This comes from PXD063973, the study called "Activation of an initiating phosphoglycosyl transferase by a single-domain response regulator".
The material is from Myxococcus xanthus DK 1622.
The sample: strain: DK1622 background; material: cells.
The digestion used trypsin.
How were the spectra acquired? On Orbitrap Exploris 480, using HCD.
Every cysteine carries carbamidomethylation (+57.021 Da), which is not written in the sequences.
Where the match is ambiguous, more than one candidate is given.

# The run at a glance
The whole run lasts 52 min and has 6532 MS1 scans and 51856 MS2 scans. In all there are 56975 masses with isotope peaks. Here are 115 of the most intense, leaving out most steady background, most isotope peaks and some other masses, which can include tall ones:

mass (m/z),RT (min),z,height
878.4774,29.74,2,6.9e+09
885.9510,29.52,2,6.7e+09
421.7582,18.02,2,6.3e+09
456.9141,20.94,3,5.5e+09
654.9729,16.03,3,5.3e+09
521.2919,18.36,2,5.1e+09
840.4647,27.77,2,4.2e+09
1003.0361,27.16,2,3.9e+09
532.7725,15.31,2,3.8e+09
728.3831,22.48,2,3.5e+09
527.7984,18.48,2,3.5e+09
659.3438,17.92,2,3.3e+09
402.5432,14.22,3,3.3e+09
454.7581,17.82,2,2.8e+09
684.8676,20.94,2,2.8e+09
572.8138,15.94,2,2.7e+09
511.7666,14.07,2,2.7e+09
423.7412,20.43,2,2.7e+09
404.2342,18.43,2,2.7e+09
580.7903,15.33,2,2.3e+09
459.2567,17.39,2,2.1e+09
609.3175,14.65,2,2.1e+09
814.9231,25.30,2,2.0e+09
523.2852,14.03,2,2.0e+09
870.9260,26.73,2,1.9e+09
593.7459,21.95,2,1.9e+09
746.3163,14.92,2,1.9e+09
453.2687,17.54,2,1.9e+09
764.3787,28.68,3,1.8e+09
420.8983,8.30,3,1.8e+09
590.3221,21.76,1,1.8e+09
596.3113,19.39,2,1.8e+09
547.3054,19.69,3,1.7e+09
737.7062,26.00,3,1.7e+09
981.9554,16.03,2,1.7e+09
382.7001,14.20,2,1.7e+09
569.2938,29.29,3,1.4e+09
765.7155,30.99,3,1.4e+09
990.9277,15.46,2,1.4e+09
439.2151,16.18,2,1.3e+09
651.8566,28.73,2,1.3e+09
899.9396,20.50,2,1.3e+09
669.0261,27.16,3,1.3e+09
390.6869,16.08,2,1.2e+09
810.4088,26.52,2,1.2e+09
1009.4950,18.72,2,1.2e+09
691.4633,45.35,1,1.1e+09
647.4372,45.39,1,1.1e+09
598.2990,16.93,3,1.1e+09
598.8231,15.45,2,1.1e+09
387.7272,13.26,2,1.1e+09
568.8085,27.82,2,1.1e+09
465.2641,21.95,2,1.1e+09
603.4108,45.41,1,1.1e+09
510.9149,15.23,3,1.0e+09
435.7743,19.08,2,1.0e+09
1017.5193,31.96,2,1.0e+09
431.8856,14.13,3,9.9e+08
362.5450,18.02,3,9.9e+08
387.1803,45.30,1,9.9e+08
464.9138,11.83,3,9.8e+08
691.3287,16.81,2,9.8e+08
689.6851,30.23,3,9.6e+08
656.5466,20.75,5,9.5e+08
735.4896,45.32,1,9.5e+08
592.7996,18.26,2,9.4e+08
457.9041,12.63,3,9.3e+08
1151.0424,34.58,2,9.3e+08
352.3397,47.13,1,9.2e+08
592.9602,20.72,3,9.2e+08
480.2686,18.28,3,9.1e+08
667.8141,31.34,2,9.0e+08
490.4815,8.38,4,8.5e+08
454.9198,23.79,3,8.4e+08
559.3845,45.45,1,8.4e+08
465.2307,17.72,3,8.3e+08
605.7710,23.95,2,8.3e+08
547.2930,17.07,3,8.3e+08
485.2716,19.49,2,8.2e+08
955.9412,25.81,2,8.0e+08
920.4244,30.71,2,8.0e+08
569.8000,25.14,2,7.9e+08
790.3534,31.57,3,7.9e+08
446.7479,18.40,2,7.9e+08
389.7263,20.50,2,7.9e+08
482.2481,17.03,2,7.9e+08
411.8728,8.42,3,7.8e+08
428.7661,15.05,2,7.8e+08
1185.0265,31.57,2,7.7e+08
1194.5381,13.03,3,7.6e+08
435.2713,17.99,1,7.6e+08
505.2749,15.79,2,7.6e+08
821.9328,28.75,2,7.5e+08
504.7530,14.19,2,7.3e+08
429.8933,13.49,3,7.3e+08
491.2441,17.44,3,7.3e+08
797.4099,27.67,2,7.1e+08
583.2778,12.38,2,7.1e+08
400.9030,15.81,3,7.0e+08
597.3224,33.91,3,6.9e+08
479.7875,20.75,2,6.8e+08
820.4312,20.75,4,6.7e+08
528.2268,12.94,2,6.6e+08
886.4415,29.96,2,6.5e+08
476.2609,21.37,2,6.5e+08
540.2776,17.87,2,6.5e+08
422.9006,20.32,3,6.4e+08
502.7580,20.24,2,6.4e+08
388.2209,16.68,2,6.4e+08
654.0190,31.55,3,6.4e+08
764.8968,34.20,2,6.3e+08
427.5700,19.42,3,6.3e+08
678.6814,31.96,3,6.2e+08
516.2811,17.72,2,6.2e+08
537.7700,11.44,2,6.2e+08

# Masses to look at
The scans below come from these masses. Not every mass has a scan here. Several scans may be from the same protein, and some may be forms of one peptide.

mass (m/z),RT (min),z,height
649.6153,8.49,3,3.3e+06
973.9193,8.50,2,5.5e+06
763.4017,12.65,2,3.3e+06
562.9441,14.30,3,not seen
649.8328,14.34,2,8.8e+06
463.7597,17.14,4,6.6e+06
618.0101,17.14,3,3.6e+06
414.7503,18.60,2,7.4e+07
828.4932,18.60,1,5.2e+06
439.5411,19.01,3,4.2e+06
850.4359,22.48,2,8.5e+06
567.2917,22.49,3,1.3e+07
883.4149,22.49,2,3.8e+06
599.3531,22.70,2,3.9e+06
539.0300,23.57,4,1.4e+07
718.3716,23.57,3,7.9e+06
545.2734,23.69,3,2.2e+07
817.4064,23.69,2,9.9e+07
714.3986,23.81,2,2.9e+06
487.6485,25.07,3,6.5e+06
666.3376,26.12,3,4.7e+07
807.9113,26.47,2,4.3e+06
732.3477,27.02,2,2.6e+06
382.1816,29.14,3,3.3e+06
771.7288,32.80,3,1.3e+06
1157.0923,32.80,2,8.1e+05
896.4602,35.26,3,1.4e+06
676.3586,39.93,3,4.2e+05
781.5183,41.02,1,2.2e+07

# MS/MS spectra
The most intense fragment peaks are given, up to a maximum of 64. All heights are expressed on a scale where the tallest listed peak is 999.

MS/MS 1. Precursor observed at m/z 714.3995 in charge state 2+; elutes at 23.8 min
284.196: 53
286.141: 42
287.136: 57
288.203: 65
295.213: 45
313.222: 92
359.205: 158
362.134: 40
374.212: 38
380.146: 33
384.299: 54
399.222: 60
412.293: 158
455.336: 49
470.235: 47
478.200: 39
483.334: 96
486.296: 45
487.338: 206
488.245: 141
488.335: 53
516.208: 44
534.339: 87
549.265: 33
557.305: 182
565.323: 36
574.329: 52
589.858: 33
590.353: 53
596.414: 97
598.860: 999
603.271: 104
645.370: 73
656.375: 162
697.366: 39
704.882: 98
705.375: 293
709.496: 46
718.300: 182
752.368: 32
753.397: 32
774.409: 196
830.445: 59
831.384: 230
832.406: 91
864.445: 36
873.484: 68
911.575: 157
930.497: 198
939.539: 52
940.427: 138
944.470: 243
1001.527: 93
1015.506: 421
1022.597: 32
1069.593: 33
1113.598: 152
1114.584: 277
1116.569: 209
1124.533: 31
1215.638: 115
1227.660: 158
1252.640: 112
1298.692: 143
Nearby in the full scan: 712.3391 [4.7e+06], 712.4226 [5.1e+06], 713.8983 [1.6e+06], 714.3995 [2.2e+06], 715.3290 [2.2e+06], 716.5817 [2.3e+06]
Top candidate: VLVDAGVEASLAQR [almost certain]
Peak assignments: 374.212 is y3 | 557.305 is y5-NH3 | 574.329 is y5 | 645.370 is y6 | 774.409 is y7 | 873.484 is y8 | 930.497 is y9 | 1001.527 is y10 | 1116.569 is y11 | 1215.638 is y12

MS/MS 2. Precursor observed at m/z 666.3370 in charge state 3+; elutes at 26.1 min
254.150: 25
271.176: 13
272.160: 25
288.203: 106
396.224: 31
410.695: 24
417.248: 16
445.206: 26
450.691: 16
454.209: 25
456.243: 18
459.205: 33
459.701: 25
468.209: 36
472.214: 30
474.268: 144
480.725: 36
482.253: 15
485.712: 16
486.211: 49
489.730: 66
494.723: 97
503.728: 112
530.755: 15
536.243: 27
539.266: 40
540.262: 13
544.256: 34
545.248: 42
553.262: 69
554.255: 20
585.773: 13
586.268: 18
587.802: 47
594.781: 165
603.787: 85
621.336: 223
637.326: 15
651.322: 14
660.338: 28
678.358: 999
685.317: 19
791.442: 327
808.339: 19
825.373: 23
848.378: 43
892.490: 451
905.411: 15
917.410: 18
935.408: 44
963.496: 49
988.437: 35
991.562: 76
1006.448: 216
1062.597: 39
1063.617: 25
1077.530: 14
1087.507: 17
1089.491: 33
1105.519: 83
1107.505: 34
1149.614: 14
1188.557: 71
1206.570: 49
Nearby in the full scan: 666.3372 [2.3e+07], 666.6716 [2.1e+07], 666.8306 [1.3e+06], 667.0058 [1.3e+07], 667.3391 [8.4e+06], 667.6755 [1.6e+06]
Top candidate: TPEKDNYSAVTIGFGEIR [almost certain]
Peak assignments: 254.150 is AVT-H2O internal | 271.176 is y2-NH3 | 272.160 is AVT internal | 288.203 is y2 | 396.224 is y7(2+) | 417.248 is y3 | 456.243 is b4 | 459.205 is b8-H2O(2+) | 459.701 is b8-NH3(2+) | 468.209 is b8(2+) | 474.268 is y4 | 494.723 is b9-H2O(2+) | 503.728 is b9(2+) | 544.256 is b10-H2O(2+) | 553.262 is b10(2+) | 594.781 is b11-H2O(2+) | 603.787 is b11(2+) | 621.336 is y5 | 651.322 is b12-H2O(2+) | 678.358 is y6 | 685.317 is b6 | 791.442 is y7 | 848.378 is b7 | 892.490 is y8 | 935.408 is b8 | 988.437 is b9-H2O | 991.562 is y9 | 1006.448 is b9 | 1062.597 is y10 | 1087.507 is b10-H2O | 1105.519 is b10 | 1188.557 is b11-H2O | 1206.570 is b11

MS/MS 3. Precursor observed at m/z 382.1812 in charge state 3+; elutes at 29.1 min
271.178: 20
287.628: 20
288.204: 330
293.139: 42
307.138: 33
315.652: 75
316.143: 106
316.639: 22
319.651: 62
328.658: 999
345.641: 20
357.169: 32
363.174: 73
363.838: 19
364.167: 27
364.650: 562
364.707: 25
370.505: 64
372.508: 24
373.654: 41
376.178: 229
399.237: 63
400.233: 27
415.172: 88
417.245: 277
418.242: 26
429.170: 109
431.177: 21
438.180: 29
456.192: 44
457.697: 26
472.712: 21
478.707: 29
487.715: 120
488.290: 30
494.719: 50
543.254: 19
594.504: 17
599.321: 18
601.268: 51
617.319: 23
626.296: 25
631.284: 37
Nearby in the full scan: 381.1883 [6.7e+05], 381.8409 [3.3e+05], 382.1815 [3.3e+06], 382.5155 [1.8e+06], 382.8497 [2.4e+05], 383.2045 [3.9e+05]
Top candidate: SSSATYMELR [about even]
Peak assignments: 271.178 is y2-NH3 | 288.204 is y2 | 376.178 is precursor-H2O(3+) | 399.237 is y3-H2O | 417.245 is y3

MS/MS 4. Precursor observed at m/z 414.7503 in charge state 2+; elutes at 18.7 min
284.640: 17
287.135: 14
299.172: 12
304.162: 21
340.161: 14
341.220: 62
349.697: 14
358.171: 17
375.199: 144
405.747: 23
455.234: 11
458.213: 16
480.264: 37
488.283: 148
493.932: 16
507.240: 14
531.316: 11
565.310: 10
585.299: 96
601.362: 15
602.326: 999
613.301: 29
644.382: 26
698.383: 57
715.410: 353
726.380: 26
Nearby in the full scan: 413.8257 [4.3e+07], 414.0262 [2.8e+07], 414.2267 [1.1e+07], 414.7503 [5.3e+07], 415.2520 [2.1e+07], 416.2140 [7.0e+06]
Top candidate: ILNLAER [almost certain]
Peak assignments: 287.135 is y2-NH3 | 299.172 is NLA internal | 304.162 is y2 | 341.220 is b3 | 349.697 is y6-NH3(2+) | 358.171 is y3-NH3 | 375.199 is y3 | 405.747 is precursor-H2O(2+) | 488.283 is y4 | 585.299 is y5-NH3 | 602.326 is y5 | 698.383 is y6-NH3 | 715.410 is y6

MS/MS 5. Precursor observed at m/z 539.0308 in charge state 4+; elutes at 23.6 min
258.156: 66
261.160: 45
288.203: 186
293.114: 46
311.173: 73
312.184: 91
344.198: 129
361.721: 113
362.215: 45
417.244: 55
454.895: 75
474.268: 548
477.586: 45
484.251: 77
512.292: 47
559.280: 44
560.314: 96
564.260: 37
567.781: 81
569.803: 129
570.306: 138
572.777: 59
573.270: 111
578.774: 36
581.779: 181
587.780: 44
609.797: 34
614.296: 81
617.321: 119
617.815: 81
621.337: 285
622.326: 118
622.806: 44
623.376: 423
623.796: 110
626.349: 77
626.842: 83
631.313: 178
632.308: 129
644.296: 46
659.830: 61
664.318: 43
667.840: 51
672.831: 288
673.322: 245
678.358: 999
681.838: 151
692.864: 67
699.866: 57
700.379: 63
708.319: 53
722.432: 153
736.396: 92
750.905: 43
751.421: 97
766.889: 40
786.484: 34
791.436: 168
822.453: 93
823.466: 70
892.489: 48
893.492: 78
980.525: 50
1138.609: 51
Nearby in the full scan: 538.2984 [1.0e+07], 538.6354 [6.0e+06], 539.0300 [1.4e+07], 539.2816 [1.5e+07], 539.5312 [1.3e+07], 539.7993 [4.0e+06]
Compared with scan 2, the neutral mass is about 156.10 Da heavier. Recurring here: that scan's y2, y3, y4, y5, y6, y7 and y8. Shifted by that mass, divided by the ion's charge: scan 2's b9(2+) to 581.779 (b10(2+) here), b10(2+) to 631.313 (b11(2+) here), b11(2+) to 681.838 (b12(2+) here).
Top candidate: RTPEKDNYSAVTIGFGEIR [almost certain]
Peak assignments: 258.156 is b2 | 288.203 is y2 | 311.173 is y5(2+) | 417.244 is y3 | 454.895 is b12(3+) | 474.268 is y4 | 484.251 is b4 | 572.777 is b10-H2O(2+) | 573.270 is b10-NH3(2+) | 581.779 is b10(2+) | 621.337 is y5 | 622.806 is b11-NH3(2+) | 631.313 is b11(2+) | 672.831 is b12-H2O(2+) | 673.322 is b12-NH3(2+) | 678.358 is y6 | 681.838 is b12(2+) | 766.889 is b14(2+) | 791.436 is y7 | 892.489 is y8
Another precursor seems to contribute: LTFLGTSAAQPTLHR/3 at m/z 538.30, with 751.421 is y6 | 822.453 is y7 | 893.492 is y8 | 980.525 is y9

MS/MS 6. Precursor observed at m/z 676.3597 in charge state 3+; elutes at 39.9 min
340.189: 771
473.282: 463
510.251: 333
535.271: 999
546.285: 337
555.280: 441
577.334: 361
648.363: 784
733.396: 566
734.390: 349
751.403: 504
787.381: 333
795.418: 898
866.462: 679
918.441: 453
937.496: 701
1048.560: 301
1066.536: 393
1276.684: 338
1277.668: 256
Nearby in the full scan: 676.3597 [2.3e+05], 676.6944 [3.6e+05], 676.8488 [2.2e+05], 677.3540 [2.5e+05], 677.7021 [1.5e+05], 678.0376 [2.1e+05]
Top candidate: QLPSEPVPLEAAFLSICR [highly likely]
Peak assignments: 340.189 is PLE internal | 535.271 is y4 | 555.280 is b5 | 648.363 is y5 | 733.396 is b7-H2O | 734.390 is b7-NH3 | 751.403 is b7 | 795.418 is y6 | 866.462 is y7 | 937.496 is y8 | 1066.536 is y9 | 1276.684 is y11

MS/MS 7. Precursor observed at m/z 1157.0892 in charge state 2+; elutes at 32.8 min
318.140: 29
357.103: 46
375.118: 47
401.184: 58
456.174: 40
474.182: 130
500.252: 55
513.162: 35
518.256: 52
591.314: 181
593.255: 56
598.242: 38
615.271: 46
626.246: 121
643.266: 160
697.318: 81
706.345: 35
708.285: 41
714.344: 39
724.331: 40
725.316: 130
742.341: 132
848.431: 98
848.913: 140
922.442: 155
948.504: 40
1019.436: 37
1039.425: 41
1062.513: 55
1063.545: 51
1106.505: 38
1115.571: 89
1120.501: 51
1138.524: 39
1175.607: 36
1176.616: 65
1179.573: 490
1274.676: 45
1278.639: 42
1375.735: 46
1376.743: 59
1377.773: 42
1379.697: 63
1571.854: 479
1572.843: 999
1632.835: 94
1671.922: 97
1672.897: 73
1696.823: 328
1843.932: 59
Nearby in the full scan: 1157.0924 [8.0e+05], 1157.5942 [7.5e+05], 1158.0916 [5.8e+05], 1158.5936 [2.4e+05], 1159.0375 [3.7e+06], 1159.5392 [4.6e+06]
Top candidate: NDEGNLVPVTVIDVGTCQVVGK [highly likely]
Peak assignments: 513.162 is b5-NH3 | 615.271 is a6 | 626.246 is b6-NH3 | 643.266 is b6 | 714.344 is a7 | 724.331 is b7-H2O | 725.316 is b7-NH3 | 742.341 is b7 | 848.431 is y8 | 1062.513 is y10 | 1175.607 is y11 | 1274.676 is y12 | 1375.735 is y13 | 1376.743 is y13 isotope | 1571.854 is y15

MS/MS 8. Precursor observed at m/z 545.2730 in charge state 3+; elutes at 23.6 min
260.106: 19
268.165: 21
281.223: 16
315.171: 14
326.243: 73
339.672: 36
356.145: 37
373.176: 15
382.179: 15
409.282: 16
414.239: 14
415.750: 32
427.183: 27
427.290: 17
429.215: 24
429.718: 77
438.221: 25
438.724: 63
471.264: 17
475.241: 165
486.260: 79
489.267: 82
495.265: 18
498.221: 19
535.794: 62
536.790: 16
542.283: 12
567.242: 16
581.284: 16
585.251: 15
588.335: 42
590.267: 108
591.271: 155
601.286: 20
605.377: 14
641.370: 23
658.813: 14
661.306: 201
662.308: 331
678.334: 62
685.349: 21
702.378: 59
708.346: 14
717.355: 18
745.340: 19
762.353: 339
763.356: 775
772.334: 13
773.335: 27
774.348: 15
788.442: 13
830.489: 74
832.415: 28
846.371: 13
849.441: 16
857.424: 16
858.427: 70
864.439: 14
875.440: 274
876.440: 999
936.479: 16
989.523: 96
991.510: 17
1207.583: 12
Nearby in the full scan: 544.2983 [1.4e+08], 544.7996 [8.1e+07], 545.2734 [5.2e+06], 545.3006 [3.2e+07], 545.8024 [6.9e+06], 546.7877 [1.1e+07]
Top candidate: VTPEEAASFNVGDAVK [highly likely]
Peak assignments: 414.239 is y4-H2O | 489.267 is y5 | 588.335 is y6 | 685.349 is y7-NH3 | 702.378 is y7 | 708.346 is y14-H2O(2+) | 717.355 is y14(2+) | 832.415 is y8-NH3 | 849.441 is y8 | 936.479 is y9
Another precursor seems to contribute: VLLTADGGWR/2 at m/z 544.30, with 326.243 is b3 | 427.290 is b4 | 475.241 is y4 | 590.267 is y5 | 661.306 is y6 | 762.353 is y7 | 875.440 is y8

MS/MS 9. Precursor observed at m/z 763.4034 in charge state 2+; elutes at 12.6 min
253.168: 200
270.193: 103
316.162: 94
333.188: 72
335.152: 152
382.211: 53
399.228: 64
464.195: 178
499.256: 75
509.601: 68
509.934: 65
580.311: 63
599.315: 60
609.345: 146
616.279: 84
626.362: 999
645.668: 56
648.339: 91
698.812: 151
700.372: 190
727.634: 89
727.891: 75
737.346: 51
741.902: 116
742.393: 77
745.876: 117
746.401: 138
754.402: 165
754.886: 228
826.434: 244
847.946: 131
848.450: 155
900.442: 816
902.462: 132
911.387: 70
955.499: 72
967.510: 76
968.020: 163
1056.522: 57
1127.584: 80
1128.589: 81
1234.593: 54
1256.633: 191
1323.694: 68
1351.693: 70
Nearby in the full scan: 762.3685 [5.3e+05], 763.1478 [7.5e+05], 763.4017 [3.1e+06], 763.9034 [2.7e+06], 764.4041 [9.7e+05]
Top candidate: LREATEAEPPVSAR [almost certain]
Peak assignments: 253.168 is b2-NH3 | 270.193 is b2 | 316.162 is y3-NH3 | 333.188 is y3 | 382.211 is b3-NH3 | 399.228 is b3 | 499.256 is b9(2+) | 609.345 is y6-NH3 | 626.362 is y6 | 700.372 is b6 | 754.402 is precursor-H2O(2+) | 754.886 is precursor-NH3(2+) | 826.434 is y8 | 900.442 is b8 | 955.499 is y9 | 1056.522 is y10 | 1127.584 is y11 | 1128.589 is y11 isotope | 1256.633 is y12 | 1323.694 is a13 | 1351.693 is b13

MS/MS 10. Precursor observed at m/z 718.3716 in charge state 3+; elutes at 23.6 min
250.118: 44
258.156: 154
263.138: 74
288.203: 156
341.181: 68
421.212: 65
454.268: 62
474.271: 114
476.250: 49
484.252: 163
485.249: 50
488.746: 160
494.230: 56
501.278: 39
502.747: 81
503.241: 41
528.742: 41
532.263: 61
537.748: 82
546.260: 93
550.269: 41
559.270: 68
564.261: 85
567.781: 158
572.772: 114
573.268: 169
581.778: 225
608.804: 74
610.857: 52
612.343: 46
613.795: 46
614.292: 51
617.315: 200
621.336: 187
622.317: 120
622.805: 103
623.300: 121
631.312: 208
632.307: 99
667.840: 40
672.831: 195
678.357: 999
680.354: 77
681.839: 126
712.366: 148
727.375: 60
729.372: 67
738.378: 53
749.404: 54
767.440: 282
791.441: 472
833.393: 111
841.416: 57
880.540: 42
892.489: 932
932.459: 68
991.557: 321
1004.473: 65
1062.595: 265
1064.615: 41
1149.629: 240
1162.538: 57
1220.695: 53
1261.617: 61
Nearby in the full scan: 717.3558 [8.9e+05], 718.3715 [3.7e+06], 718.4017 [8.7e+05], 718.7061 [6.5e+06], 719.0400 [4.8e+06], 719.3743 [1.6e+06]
The same neutral mass as scan 5, in a different charge state and at about the same time. Shared peaks include scan 5's b11(2+), b12(2+), y2, y4, y5, y6, y7 and y8.
Top candidate: RTPEKDNYSAVTIGFGEIR [almost certain]
Peak assignments: 258.156 is b2 | 288.203 is y2 | 421.212 is b7(2+) | 474.271 is y4 | 484.252 is b4 | 494.230 is b8-NH3(2+) | 502.747 is b8(2+) | 537.748 is b9-NH3(2+) | 546.260 is b9(2+) | 572.772 is b10-H2O(2+) | 573.268 is b10-NH3(2+) | 581.778 is b10(2+) | 612.343 is b5 | 621.336 is y5 | 622.805 is b11-NH3(2+) | 631.312 is b11(2+) | 672.831 is b12-H2O(2+) | 678.357 is y6 | 681.839 is b12(2+) | 712.366 is precursor-H2O(3+) | 727.375 is b6 | 729.372 is b13-H2O(2+) | 738.378 is b13(2+) | 791.441 is y7 | 841.416 is b7 | 892.489 is y8 | 991.557 is y9 | 1004.473 is b8 | 1062.595 is y10 | 1149.629 is y11 | 1162.538 is b10 | 1261.617 is b11

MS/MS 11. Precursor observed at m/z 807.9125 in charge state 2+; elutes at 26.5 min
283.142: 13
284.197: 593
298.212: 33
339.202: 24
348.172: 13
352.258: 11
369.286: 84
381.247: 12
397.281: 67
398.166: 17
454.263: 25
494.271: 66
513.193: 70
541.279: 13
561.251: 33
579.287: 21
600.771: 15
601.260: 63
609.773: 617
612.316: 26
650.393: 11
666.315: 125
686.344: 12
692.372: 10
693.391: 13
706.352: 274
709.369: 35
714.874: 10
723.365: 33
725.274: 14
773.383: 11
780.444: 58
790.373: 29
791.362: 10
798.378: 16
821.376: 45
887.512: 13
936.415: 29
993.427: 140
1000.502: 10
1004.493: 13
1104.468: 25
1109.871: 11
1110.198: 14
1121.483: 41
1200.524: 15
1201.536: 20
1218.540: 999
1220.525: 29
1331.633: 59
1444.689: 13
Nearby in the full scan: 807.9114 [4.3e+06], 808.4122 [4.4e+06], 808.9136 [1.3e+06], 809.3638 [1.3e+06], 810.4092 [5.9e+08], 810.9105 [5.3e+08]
Top candidate: VALLPQGDDPDTFAR [almost certain]
Peak assignments: 283.142 is PQG internal | 284.197 is b3 | 298.212 is ALL internal | 339.202 is LPQ internal | 369.286 is a4 | 397.281 is b4 | 398.166 is PQGD internal | 494.271 is y4 | 513.193 is PQGDD internal | 561.251 is y10(2+) | 600.771 is y11-H2O(2+) | 601.260 is y11-NH3(2+) | 609.773 is y11(2+) | 666.315 is y12(2+) | 706.352 is y6 | 821.376 is y7 | 936.415 is y8 | 993.427 is y9 | 1104.468 is y10-NH3 | 1121.483 is y10 | 1200.524 is y11-H2O | 1201.536 is y11-H2O isotope | 1218.540 is y11 | 1331.633 is y12 | 1444.689 is y13

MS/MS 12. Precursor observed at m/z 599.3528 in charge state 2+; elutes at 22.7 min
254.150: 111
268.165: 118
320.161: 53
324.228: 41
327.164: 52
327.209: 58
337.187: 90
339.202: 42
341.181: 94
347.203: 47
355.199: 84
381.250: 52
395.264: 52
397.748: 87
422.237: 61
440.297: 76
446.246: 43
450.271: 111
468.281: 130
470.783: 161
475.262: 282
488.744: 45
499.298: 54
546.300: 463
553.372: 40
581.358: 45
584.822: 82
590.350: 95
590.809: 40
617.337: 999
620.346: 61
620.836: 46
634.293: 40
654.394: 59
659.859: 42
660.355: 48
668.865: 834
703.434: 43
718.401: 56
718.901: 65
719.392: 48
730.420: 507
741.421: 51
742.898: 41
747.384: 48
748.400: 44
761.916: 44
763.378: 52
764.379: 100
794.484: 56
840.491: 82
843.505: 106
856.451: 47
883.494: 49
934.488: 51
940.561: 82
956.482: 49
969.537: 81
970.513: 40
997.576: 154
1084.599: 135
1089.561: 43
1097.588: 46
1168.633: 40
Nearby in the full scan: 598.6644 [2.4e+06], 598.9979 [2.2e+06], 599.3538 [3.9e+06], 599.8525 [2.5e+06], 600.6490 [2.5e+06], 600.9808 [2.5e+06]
Top candidate: LSGPLLAAGATAR [almost certain]
Peak assignments: 268.165 is GPL internal | 324.228 is PLL internal | 337.187 is b4-H2O | 347.203 is y3 | 355.199 is b4 | 381.250 is GPLL internal | 395.264 is PLLA internal | 450.271 is b5-H2O | 468.281 is b5 | 470.783 is y10(2+) | 475.262 is y5 | 499.298 is y11(2+) | 546.300 is y6 | 553.372 is a6 | 581.358 is b6 | 590.350 is precursor-H2O(2+) | 617.337 is y7 | 730.420 is y8 | 843.505 is y9 | 940.561 is y10 | 997.576 is y11 | 1084.599 is y12
Another precursor seems to contribute: GTLSVPAAQEHLTQLTK/3 at m/z 598.66, with 703.434 is y6 | 840.491 is y7 | 969.537 is y8 | 1097.588 is y9 | 1168.633 is y10

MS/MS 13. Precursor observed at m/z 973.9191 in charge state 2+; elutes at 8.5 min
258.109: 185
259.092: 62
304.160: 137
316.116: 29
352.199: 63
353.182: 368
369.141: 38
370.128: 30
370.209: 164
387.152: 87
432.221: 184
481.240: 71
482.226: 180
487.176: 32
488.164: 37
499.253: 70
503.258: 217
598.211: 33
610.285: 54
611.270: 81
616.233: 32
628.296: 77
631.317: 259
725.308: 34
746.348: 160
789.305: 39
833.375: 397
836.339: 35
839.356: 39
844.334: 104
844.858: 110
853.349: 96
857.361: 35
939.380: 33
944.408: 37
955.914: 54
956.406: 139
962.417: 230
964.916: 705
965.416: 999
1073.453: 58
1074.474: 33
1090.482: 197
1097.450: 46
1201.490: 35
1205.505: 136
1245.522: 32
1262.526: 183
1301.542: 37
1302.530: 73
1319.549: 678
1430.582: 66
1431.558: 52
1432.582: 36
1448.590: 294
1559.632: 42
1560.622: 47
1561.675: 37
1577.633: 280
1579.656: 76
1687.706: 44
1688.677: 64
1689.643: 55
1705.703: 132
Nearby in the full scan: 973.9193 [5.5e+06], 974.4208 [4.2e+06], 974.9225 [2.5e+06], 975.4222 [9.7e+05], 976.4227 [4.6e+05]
Top candidate: QLQEEGGDQESDQAQER [almost certain]
Peak assignments: 258.109 is QE internal | 259.092 is EE internal | 304.160 is y2 | 316.116 is EEG internal | 352.199 is b3-H2O | 353.182 is b3-NH3 | 369.141 is QEE-H2O internal | 370.209 is b3 | 387.152 is QEE internal | 432.221 is y3 | 481.240 is b4-H2O | 482.226 is b4-NH3 | 499.253 is b4 | 503.258 is y4 | 610.285 is b5-H2O | 611.270 is b5-NH3 | 628.296 is b5 | 631.317 is y5 | 725.308 is b7-NH3 | 746.348 is y6 | 833.375 is y7 | 839.356 is b8-H2O | 853.349 is y15(2+) | 857.361 is b8 | 944.408 is y8-H2O | 962.417 is y8 | 964.916 is precursor-H2O(2+) | 965.416 is precursor-NH3(2+) | 1073.453 is y9-NH3 | 1090.482 is y9 | 1097.450 is b10-NH3 | 1201.490 is b11 | 1205.505 is y10 | 1262.526 is y11 | 1301.542 is y12-H2O | 1302.530 is y12-NH3 | 1319.549 is y12 | 1430.582 is y13-H2O | 1431.558 is y13-NH3 | 1448.590 is y13 | 1559.632 is y14-H2O | 1577.633 is y14 | 1688.677 is y15-NH3 | 1705.703 is y15

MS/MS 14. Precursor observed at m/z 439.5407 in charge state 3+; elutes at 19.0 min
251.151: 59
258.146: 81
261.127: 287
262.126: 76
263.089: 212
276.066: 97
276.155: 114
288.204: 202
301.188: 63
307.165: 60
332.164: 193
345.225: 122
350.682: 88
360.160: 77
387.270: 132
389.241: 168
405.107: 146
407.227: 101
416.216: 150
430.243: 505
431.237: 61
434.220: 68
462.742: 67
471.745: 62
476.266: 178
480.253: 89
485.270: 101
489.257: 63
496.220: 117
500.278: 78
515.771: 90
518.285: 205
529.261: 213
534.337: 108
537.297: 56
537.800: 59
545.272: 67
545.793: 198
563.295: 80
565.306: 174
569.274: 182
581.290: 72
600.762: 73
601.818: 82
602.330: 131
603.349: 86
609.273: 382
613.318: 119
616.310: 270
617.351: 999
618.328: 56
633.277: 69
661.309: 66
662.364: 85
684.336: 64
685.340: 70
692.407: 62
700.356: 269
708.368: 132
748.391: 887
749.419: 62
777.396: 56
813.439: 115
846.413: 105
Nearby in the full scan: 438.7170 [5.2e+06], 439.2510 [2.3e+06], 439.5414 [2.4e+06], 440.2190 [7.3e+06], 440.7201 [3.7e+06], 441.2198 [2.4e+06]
Top candidate: VCDELSHMGLR [almost certain]
Peak assignments: 288.204 is y2 | 307.165 is y5(2+) | 345.225 is y3 | 350.682 is y6(2+) | 405.107 is CDE internal | 407.227 is y7(2+) | 462.742 is y8-H2O(2+) | 471.745 is y8(2+) | 476.266 is y4 | 529.261 is y9(2+) | 600.762 is y10-NH3(2+) | 609.273 is y10(2+) | 613.318 is y5 | 700.356 is y6 | 813.439 is y7
Another precursor seems to contribute: MMVELEK/2 at m/z 440.22, with 263.089 is b2 | 276.155 is y2 | 389.241 is y3 | 518.285 is y4 | 617.351 is y5 | 748.391 is y6

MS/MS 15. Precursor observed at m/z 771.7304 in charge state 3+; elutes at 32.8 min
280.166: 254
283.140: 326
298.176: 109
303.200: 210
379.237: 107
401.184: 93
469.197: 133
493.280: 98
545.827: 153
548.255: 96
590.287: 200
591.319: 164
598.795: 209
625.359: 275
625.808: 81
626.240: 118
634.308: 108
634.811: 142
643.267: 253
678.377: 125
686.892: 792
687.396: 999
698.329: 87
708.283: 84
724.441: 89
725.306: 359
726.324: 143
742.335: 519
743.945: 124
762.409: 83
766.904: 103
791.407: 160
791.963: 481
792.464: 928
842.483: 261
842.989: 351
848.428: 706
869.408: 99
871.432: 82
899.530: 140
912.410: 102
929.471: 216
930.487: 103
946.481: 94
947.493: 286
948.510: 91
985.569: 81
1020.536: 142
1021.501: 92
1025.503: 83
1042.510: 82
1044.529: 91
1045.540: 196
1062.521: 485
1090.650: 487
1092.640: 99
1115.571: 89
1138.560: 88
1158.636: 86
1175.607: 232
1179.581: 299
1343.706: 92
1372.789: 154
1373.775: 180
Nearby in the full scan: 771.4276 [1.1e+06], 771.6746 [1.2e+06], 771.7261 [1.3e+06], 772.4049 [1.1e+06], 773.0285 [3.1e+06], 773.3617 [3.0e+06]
The same neutral mass as scan 7, in a different charge state and at about the same time. Shared peaks include scan 7's b6, b7, y8, y10 and y11.
Top candidate: NDEGNLVPVTVIDVGTCQVVGK [highly likely]
Peak assignments: 280.166 is PVT-H2O internal | 298.176 is PVT internal | 303.200 is y3 | 626.240 is b6-NH3 | 643.267 is b6 | 725.306 is b7-NH3 | 742.335 is b7 | 791.407 is y7 | 848.428 is y8 | 947.493 is y9 | 1021.501 is b10-H2O | 1062.521 is y10 | 1175.607 is y11

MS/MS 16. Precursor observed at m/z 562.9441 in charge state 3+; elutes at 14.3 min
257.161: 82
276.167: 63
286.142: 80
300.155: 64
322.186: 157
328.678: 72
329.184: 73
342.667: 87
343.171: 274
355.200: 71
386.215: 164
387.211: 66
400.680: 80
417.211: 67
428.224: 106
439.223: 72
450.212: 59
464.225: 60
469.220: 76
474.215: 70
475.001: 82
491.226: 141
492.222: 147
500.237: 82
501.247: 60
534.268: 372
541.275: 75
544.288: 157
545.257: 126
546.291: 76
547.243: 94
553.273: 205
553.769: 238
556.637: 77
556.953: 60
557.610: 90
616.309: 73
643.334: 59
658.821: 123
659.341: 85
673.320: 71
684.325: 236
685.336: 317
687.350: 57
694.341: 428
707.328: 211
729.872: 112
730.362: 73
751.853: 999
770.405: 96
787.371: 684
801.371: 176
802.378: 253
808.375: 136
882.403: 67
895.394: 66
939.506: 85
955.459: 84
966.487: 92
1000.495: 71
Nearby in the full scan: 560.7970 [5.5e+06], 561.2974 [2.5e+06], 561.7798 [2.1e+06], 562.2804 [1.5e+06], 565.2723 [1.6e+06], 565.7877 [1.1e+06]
Top candidate: LADACRPANDSELVR [highly likely]
Peak assignments: 257.161 is y2-NH3 | 300.155 is b3 | 658.821 is y11(2+) | 685.336 is y12-H2O(2+) | 694.341 is y12(2+) | 707.328 is b13(2+) | 751.853 is y13(2+) | 787.371 is y14(2+) | 1000.495 is y9

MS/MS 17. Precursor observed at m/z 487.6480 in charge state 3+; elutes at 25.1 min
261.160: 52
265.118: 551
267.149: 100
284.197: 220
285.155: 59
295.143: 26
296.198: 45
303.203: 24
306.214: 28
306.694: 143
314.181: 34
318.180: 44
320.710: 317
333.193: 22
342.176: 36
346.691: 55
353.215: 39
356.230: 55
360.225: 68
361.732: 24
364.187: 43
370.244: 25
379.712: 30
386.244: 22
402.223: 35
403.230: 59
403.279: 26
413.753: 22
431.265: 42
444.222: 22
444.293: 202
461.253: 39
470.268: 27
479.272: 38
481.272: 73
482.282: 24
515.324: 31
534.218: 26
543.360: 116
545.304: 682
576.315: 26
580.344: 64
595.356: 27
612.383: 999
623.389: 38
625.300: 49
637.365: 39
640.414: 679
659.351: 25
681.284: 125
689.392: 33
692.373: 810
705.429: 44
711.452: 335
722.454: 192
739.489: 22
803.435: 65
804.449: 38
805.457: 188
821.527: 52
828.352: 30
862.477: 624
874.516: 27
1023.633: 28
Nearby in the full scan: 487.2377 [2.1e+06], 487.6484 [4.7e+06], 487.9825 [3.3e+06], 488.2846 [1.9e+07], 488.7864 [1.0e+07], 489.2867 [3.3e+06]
Top candidate: LKPVVGQVPVGLVR [highly likely]
Peak assignments: 285.155 is VGQ internal | 296.198 is PVV internal | 320.710 is y6(2+) | 353.215 is b7-NH3(2+) | 361.732 is b7(2+) | 370.244 is y7(2+) | 444.293 is y4 | 543.360 is y5 | 580.344 is PVVGQV internal | 623.389 is y6-NH3 | 640.414 is y6 | 705.429 is b7-NH3 | 722.454 is b7 | 739.489 is y7 | 821.527 is b8 | 1023.633 is y10
Another precursor seems to contribute: TYVPNLLR/2 at m/z 488.28, with 265.118 is b2 | 364.187 is b3 | 612.383 is y5 | 711.452 is y6 | 874.516 is y7

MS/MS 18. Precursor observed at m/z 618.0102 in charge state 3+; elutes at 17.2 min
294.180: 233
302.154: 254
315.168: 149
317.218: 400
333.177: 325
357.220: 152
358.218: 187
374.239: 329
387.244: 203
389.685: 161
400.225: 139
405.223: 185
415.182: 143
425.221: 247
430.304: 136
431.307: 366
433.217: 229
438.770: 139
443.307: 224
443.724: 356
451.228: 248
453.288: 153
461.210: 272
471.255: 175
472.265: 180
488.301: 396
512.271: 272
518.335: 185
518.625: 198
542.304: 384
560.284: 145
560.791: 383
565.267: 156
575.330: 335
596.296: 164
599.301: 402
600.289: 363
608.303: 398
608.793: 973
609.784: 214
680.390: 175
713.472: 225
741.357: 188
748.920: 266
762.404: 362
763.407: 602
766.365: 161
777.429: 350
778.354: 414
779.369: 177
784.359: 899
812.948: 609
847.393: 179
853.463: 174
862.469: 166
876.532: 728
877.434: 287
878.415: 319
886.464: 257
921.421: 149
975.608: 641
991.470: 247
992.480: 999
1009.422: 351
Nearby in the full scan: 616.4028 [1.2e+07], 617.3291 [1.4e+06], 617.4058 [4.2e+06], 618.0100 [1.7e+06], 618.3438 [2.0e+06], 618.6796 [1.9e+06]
Top candidate: GAVAGHNNGVVYIRPSIK [almost certain]
Peak assignments: 389.685 is b9(2+) | 438.770 is y7(2+) | 488.301 is y8(2+) | 542.304 is y15(3+) | 575.330 is y16(3+) | 680.390 is y12(2+) | 713.472 is y6 | 748.920 is y13(2+) | 777.429 is y14(2+) | 778.354 is b9 | 812.948 is y15(2+) | 853.463 is b17(2+) | 862.469 is y16(2+) | 876.532 is y7 | 877.434 is b10 | 975.608 is y8

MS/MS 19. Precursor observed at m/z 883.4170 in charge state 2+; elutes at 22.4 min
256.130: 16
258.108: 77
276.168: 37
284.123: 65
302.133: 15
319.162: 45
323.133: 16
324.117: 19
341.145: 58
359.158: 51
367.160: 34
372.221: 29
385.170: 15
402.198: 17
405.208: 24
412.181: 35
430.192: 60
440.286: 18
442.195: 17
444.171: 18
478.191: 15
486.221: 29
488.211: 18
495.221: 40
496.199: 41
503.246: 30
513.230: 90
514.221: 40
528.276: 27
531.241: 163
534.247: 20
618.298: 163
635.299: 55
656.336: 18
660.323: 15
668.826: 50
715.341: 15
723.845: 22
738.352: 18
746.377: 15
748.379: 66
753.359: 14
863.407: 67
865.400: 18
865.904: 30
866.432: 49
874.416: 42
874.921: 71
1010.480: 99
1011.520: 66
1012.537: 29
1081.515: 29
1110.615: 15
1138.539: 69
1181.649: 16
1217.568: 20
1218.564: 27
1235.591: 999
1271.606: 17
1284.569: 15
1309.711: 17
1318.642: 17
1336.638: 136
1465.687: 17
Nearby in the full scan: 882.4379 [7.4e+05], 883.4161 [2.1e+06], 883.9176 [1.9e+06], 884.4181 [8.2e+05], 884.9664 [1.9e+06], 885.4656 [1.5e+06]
Top candidate: ATEQTPGAFDLTEETR [almost certain]
Peak assignments: 256.130 is TPG internal | 258.108 is EQ internal | 276.168 is y2 | 284.123 is b3-H2O | 302.133 is b3 | 341.145 is TEQ-H2O internal | 359.158 is TEQ internal | 402.198 is a4 | 405.208 is y3 | 412.181 is b4-H2O | 430.192 is b4 | 488.211 is PGAFD internal | 503.246 is a5 | 513.230 is b5-H2O | 531.241 is b5 | 534.247 is y4 | 618.298 is y11(2+) | 635.299 is y5 | 668.826 is y12(2+) | 723.845 is y13-H2O(2+) | 748.379 is y6 | 863.407 is y7 | 874.416 is precursor-H2O(2+) | 874.921 is precursor-H2O(2+) isotope | 1010.480 is y8 | 1081.515 is y9 | 1138.539 is y10 | 1217.568 is y11-H2O | 1218.564 is y11-NH3 | 1235.591 is y11 | 1336.638 is y12

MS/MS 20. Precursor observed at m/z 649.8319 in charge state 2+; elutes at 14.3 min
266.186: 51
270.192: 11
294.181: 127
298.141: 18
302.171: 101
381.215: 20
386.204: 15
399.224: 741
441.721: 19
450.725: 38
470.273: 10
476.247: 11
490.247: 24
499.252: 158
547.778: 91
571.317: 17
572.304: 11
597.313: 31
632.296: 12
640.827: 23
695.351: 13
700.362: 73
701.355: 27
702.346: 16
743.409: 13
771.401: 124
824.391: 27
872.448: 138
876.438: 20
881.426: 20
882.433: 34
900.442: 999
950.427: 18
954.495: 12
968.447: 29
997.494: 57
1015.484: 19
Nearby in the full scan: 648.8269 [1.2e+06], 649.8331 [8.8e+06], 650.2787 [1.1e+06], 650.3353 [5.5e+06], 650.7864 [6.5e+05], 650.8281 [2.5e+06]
Top candidate: LRAETEAEPPVS [more likely than not]; LREATEAEPPVS [less likely]
Peak assignments for the first candidate: 270.192 is b2 | 294.181 is PPV internal | 298.141 is AEP internal | 302.171 is y3 | 381.215 is y4-H2O | 386.204 is b7(2+) | 399.224 is y4 | 441.721 is b8-H2O(2+) | 450.725 is b8(2+) | 470.273 is b4 | 490.247 is b9-H2O(2+) | 499.252 is b9(2+) | 547.778 is b10(2+) | 571.317 is b5 | 597.313 is b11(2+) | 640.827 is precursor-H2O(2+) | 700.362 is b6 | 743.409 is a7 | 771.401 is b7 | 872.448 is a8 | 882.433 is b8-H2O | 900.442 is b8 | 997.494 is b9

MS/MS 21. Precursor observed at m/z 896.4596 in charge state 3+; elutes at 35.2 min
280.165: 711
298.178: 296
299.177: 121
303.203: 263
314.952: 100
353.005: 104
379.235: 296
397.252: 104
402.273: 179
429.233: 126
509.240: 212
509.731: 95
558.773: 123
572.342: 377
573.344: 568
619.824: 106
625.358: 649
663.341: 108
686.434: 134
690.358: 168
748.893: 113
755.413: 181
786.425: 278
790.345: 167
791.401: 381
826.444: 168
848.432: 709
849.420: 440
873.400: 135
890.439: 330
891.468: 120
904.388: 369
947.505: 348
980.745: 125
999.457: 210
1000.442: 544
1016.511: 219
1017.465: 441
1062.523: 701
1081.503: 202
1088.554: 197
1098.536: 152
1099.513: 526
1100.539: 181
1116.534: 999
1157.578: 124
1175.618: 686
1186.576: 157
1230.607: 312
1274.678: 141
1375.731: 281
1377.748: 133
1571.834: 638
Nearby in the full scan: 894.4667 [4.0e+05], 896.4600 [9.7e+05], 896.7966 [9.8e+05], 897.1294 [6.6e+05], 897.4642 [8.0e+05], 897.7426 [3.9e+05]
Relative to scan 15, this peptide measures about 374.19 Da heavier. Recurring here: scan 15's y3, y7, y8, y9, y10 and y11. Shifted by that mass: scan 15's b6 to 1017.465 (b9 here), b7 to 1116.534 (b10 here).
Top candidate: QVFNDEGNLVPVTVIDVGTCQVVGK [almost certain]
Peak assignments: 280.165 is PVT-H2O internal | 298.178 is PVT internal | 303.203 is y3 | 402.273 is y4 | 429.233 is TVID internal | 625.358 is PVTVID internal | 690.358 is y6 | 786.425 is y15(2+) | 790.345 is b7 | 791.401 is y7 | 848.432 is y8 | 904.388 is b8 | 947.505 is y9 | 999.457 is b9-H2O | 1000.442 is b9-NH3 | 1017.465 is b9 | 1062.523 is y10 | 1098.536 is b10-H2O | 1099.513 is b10-NH3 | 1116.534 is b10 | 1157.578 is y11-H2O | 1175.618 is y11 | 1230.607 is y23(2+) | 1274.678 is y12 | 1375.731 is y13 | 1571.834 is y15

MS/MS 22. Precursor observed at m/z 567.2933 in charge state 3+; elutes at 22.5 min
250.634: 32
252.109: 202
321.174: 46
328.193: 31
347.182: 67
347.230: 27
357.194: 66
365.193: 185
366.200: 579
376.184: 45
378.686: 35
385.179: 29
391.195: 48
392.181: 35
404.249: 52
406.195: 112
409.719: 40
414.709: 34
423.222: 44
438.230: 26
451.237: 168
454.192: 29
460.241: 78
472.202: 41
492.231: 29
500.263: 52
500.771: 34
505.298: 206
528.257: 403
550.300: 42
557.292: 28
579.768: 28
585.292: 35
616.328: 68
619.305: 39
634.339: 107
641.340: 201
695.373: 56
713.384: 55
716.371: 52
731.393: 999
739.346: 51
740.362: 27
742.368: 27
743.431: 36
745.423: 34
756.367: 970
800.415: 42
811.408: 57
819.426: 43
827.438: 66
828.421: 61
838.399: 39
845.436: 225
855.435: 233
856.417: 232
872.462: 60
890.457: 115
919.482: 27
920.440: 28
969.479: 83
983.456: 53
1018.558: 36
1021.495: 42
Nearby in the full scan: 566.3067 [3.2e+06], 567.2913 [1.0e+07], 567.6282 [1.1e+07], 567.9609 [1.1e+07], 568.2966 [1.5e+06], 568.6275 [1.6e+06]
Top candidate: HNLYLDVNPETGSIK [almost certain]
Peak assignments: 252.109 is b2 | 321.174 is b5(2+) | 347.182 is b3-H2O | 347.230 is y3 | 357.194 is y7-H2O(2+) | 365.193 is b3 | 366.200 is y7(2+) | 378.686 is b6(2+) | 391.195 is NLY internal | 392.181 is YLD internal | 404.249 is y4 | 414.709 is y8-NH3(2+) | 423.222 is y8(2+) | 472.202 is PETGS internal | 500.263 is a4 | 505.298 is y5 | 528.257 is b4 | 585.292 is PETGSI internal | 616.328 is y6-H2O | 634.339 is y6 | 641.340 is b5 | 713.384 is y7-H2O | 716.371 is y13-NH3(2+) | 731.393 is y7 | 739.346 is b6-NH3 | 756.367 is b6 | 827.438 is a7 | 845.436 is y8 | 855.435 is b7 | 969.479 is b8

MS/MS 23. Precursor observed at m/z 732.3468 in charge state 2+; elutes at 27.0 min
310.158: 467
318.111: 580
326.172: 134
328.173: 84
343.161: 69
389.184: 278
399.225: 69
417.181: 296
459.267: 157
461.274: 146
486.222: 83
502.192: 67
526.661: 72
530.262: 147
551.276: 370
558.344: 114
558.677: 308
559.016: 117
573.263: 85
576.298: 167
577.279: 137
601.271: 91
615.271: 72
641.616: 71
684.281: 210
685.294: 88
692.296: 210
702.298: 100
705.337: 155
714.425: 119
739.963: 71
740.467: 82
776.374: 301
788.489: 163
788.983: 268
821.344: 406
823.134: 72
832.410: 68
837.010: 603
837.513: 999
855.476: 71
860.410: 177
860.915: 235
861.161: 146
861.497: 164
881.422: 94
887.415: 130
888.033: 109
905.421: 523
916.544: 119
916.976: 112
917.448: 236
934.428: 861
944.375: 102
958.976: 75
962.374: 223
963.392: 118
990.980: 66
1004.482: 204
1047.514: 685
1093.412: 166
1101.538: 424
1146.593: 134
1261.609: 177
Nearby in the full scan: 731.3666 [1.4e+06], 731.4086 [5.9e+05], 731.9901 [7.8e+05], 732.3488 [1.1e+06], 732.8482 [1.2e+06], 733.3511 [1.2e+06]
Top candidate: MADVILEDCLER [almost certain]
Peak assignments: 318.111 is b3 | 389.184 is a4 | 399.225 is ADVI internal | 417.181 is b4 | 530.262 is b5 | 577.279 is y4 | 692.296 is y5 | 821.344 is y6 | 887.415 is b8 | 934.428 is y7 | 1047.514 is y8 | 1146.593 is y9 | 1261.609 is y10

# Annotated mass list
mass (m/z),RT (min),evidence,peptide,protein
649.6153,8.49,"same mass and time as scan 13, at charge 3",QLQEEGGDQESDQAQER,asgB
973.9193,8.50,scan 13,QLQEEGGDQESDQAQER,asgB
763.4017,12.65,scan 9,LREATEAEPPVSAR,asgB
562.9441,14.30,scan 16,LADACRPANDSELVR,Serine/threonine protein kinase (A0AAE6KVG6)
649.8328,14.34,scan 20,LRAETEAEPPVS (uncertain),-
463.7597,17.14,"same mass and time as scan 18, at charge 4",GAVAGHNNGVVYIRPSIK,rplC
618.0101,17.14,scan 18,GAVAGHNNGVVYIRPSIK,rplC
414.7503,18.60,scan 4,ILNLAER,rplC
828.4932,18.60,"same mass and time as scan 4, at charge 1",ILNLAER,rplC
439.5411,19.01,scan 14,VCDELSHMGLR,dnaG
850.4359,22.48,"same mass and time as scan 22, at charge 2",HNLYLDVNPETGSIK,asgB
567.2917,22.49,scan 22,HNLYLDVNPETGSIK,asgB
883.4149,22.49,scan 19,ATEQTPGAFDLTEETR,dnaG
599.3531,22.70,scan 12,LSGPLLAAGATAR,dnaG
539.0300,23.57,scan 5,RTPEKDNYSAVTIGFGEIR,rplC
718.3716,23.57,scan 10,RTPEKDNYSAVTIGFGEIR,rplC
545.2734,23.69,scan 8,VTPEEAASFNVGDAVK,rplC
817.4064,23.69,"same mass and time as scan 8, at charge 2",VTPEEAASFNVGDAVK,rplC
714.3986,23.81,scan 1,VLVDAGVEASLAQR,JmjC domain protein (Q1DDR6)
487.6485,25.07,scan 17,LKPVVGQVPVGLVR,dnaG
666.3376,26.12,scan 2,TPEKDNYSAVTIGFGEIR,rplC
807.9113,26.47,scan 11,VALLPQGDDPDTFAR,dnaG
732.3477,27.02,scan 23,MADVILEDCLER,Serine/threonine protein kinase (A0AAE6KVG6)
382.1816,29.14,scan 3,SSSATYMELR (uncertain),-
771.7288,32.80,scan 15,NDEGNLVPVTVIDVGTCQVVGK,rplC
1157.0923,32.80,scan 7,NDEGNLVPVTVIDVGTCQVVGK,rplC
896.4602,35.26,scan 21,QVFNDEGNLVPVTVIDVGTCQVVGK,rplC
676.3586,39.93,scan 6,QLPSEPVPLEAAFLSICR,dnaG
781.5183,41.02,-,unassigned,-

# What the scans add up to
- Scans 2, 4, 5, 7, 8, 10, 15, 18 and 21: 7 peptides of Large ribosomal subunit protein uL3 (rplC, Q1D706). These scans cover residues 13-56, 59-65, 84-99 and 194-211 of its 224 residues.
- Scans 6, 11, 12, 14, 17 and 19: 6 peptides of DNA primase (dnaG, P50070). These scans cover residues 319-346, 390-403, 480-490, 523-540 and 557-572 of its 606 residues.
- Scans 9, 13 and 22: 3 peptides of DNA-binding protein AsgB (asgB, Q1D899). These scans cover residues 6-22, 82-96 and 148-161 of its 163 residues.
- Scans 16 and 23: 2 peptides of Serine/threonine protein kinase (BHS09_33425, A0AAE6KVG6). These scans cover residues 22-33 and 442-456 of its 502 residues.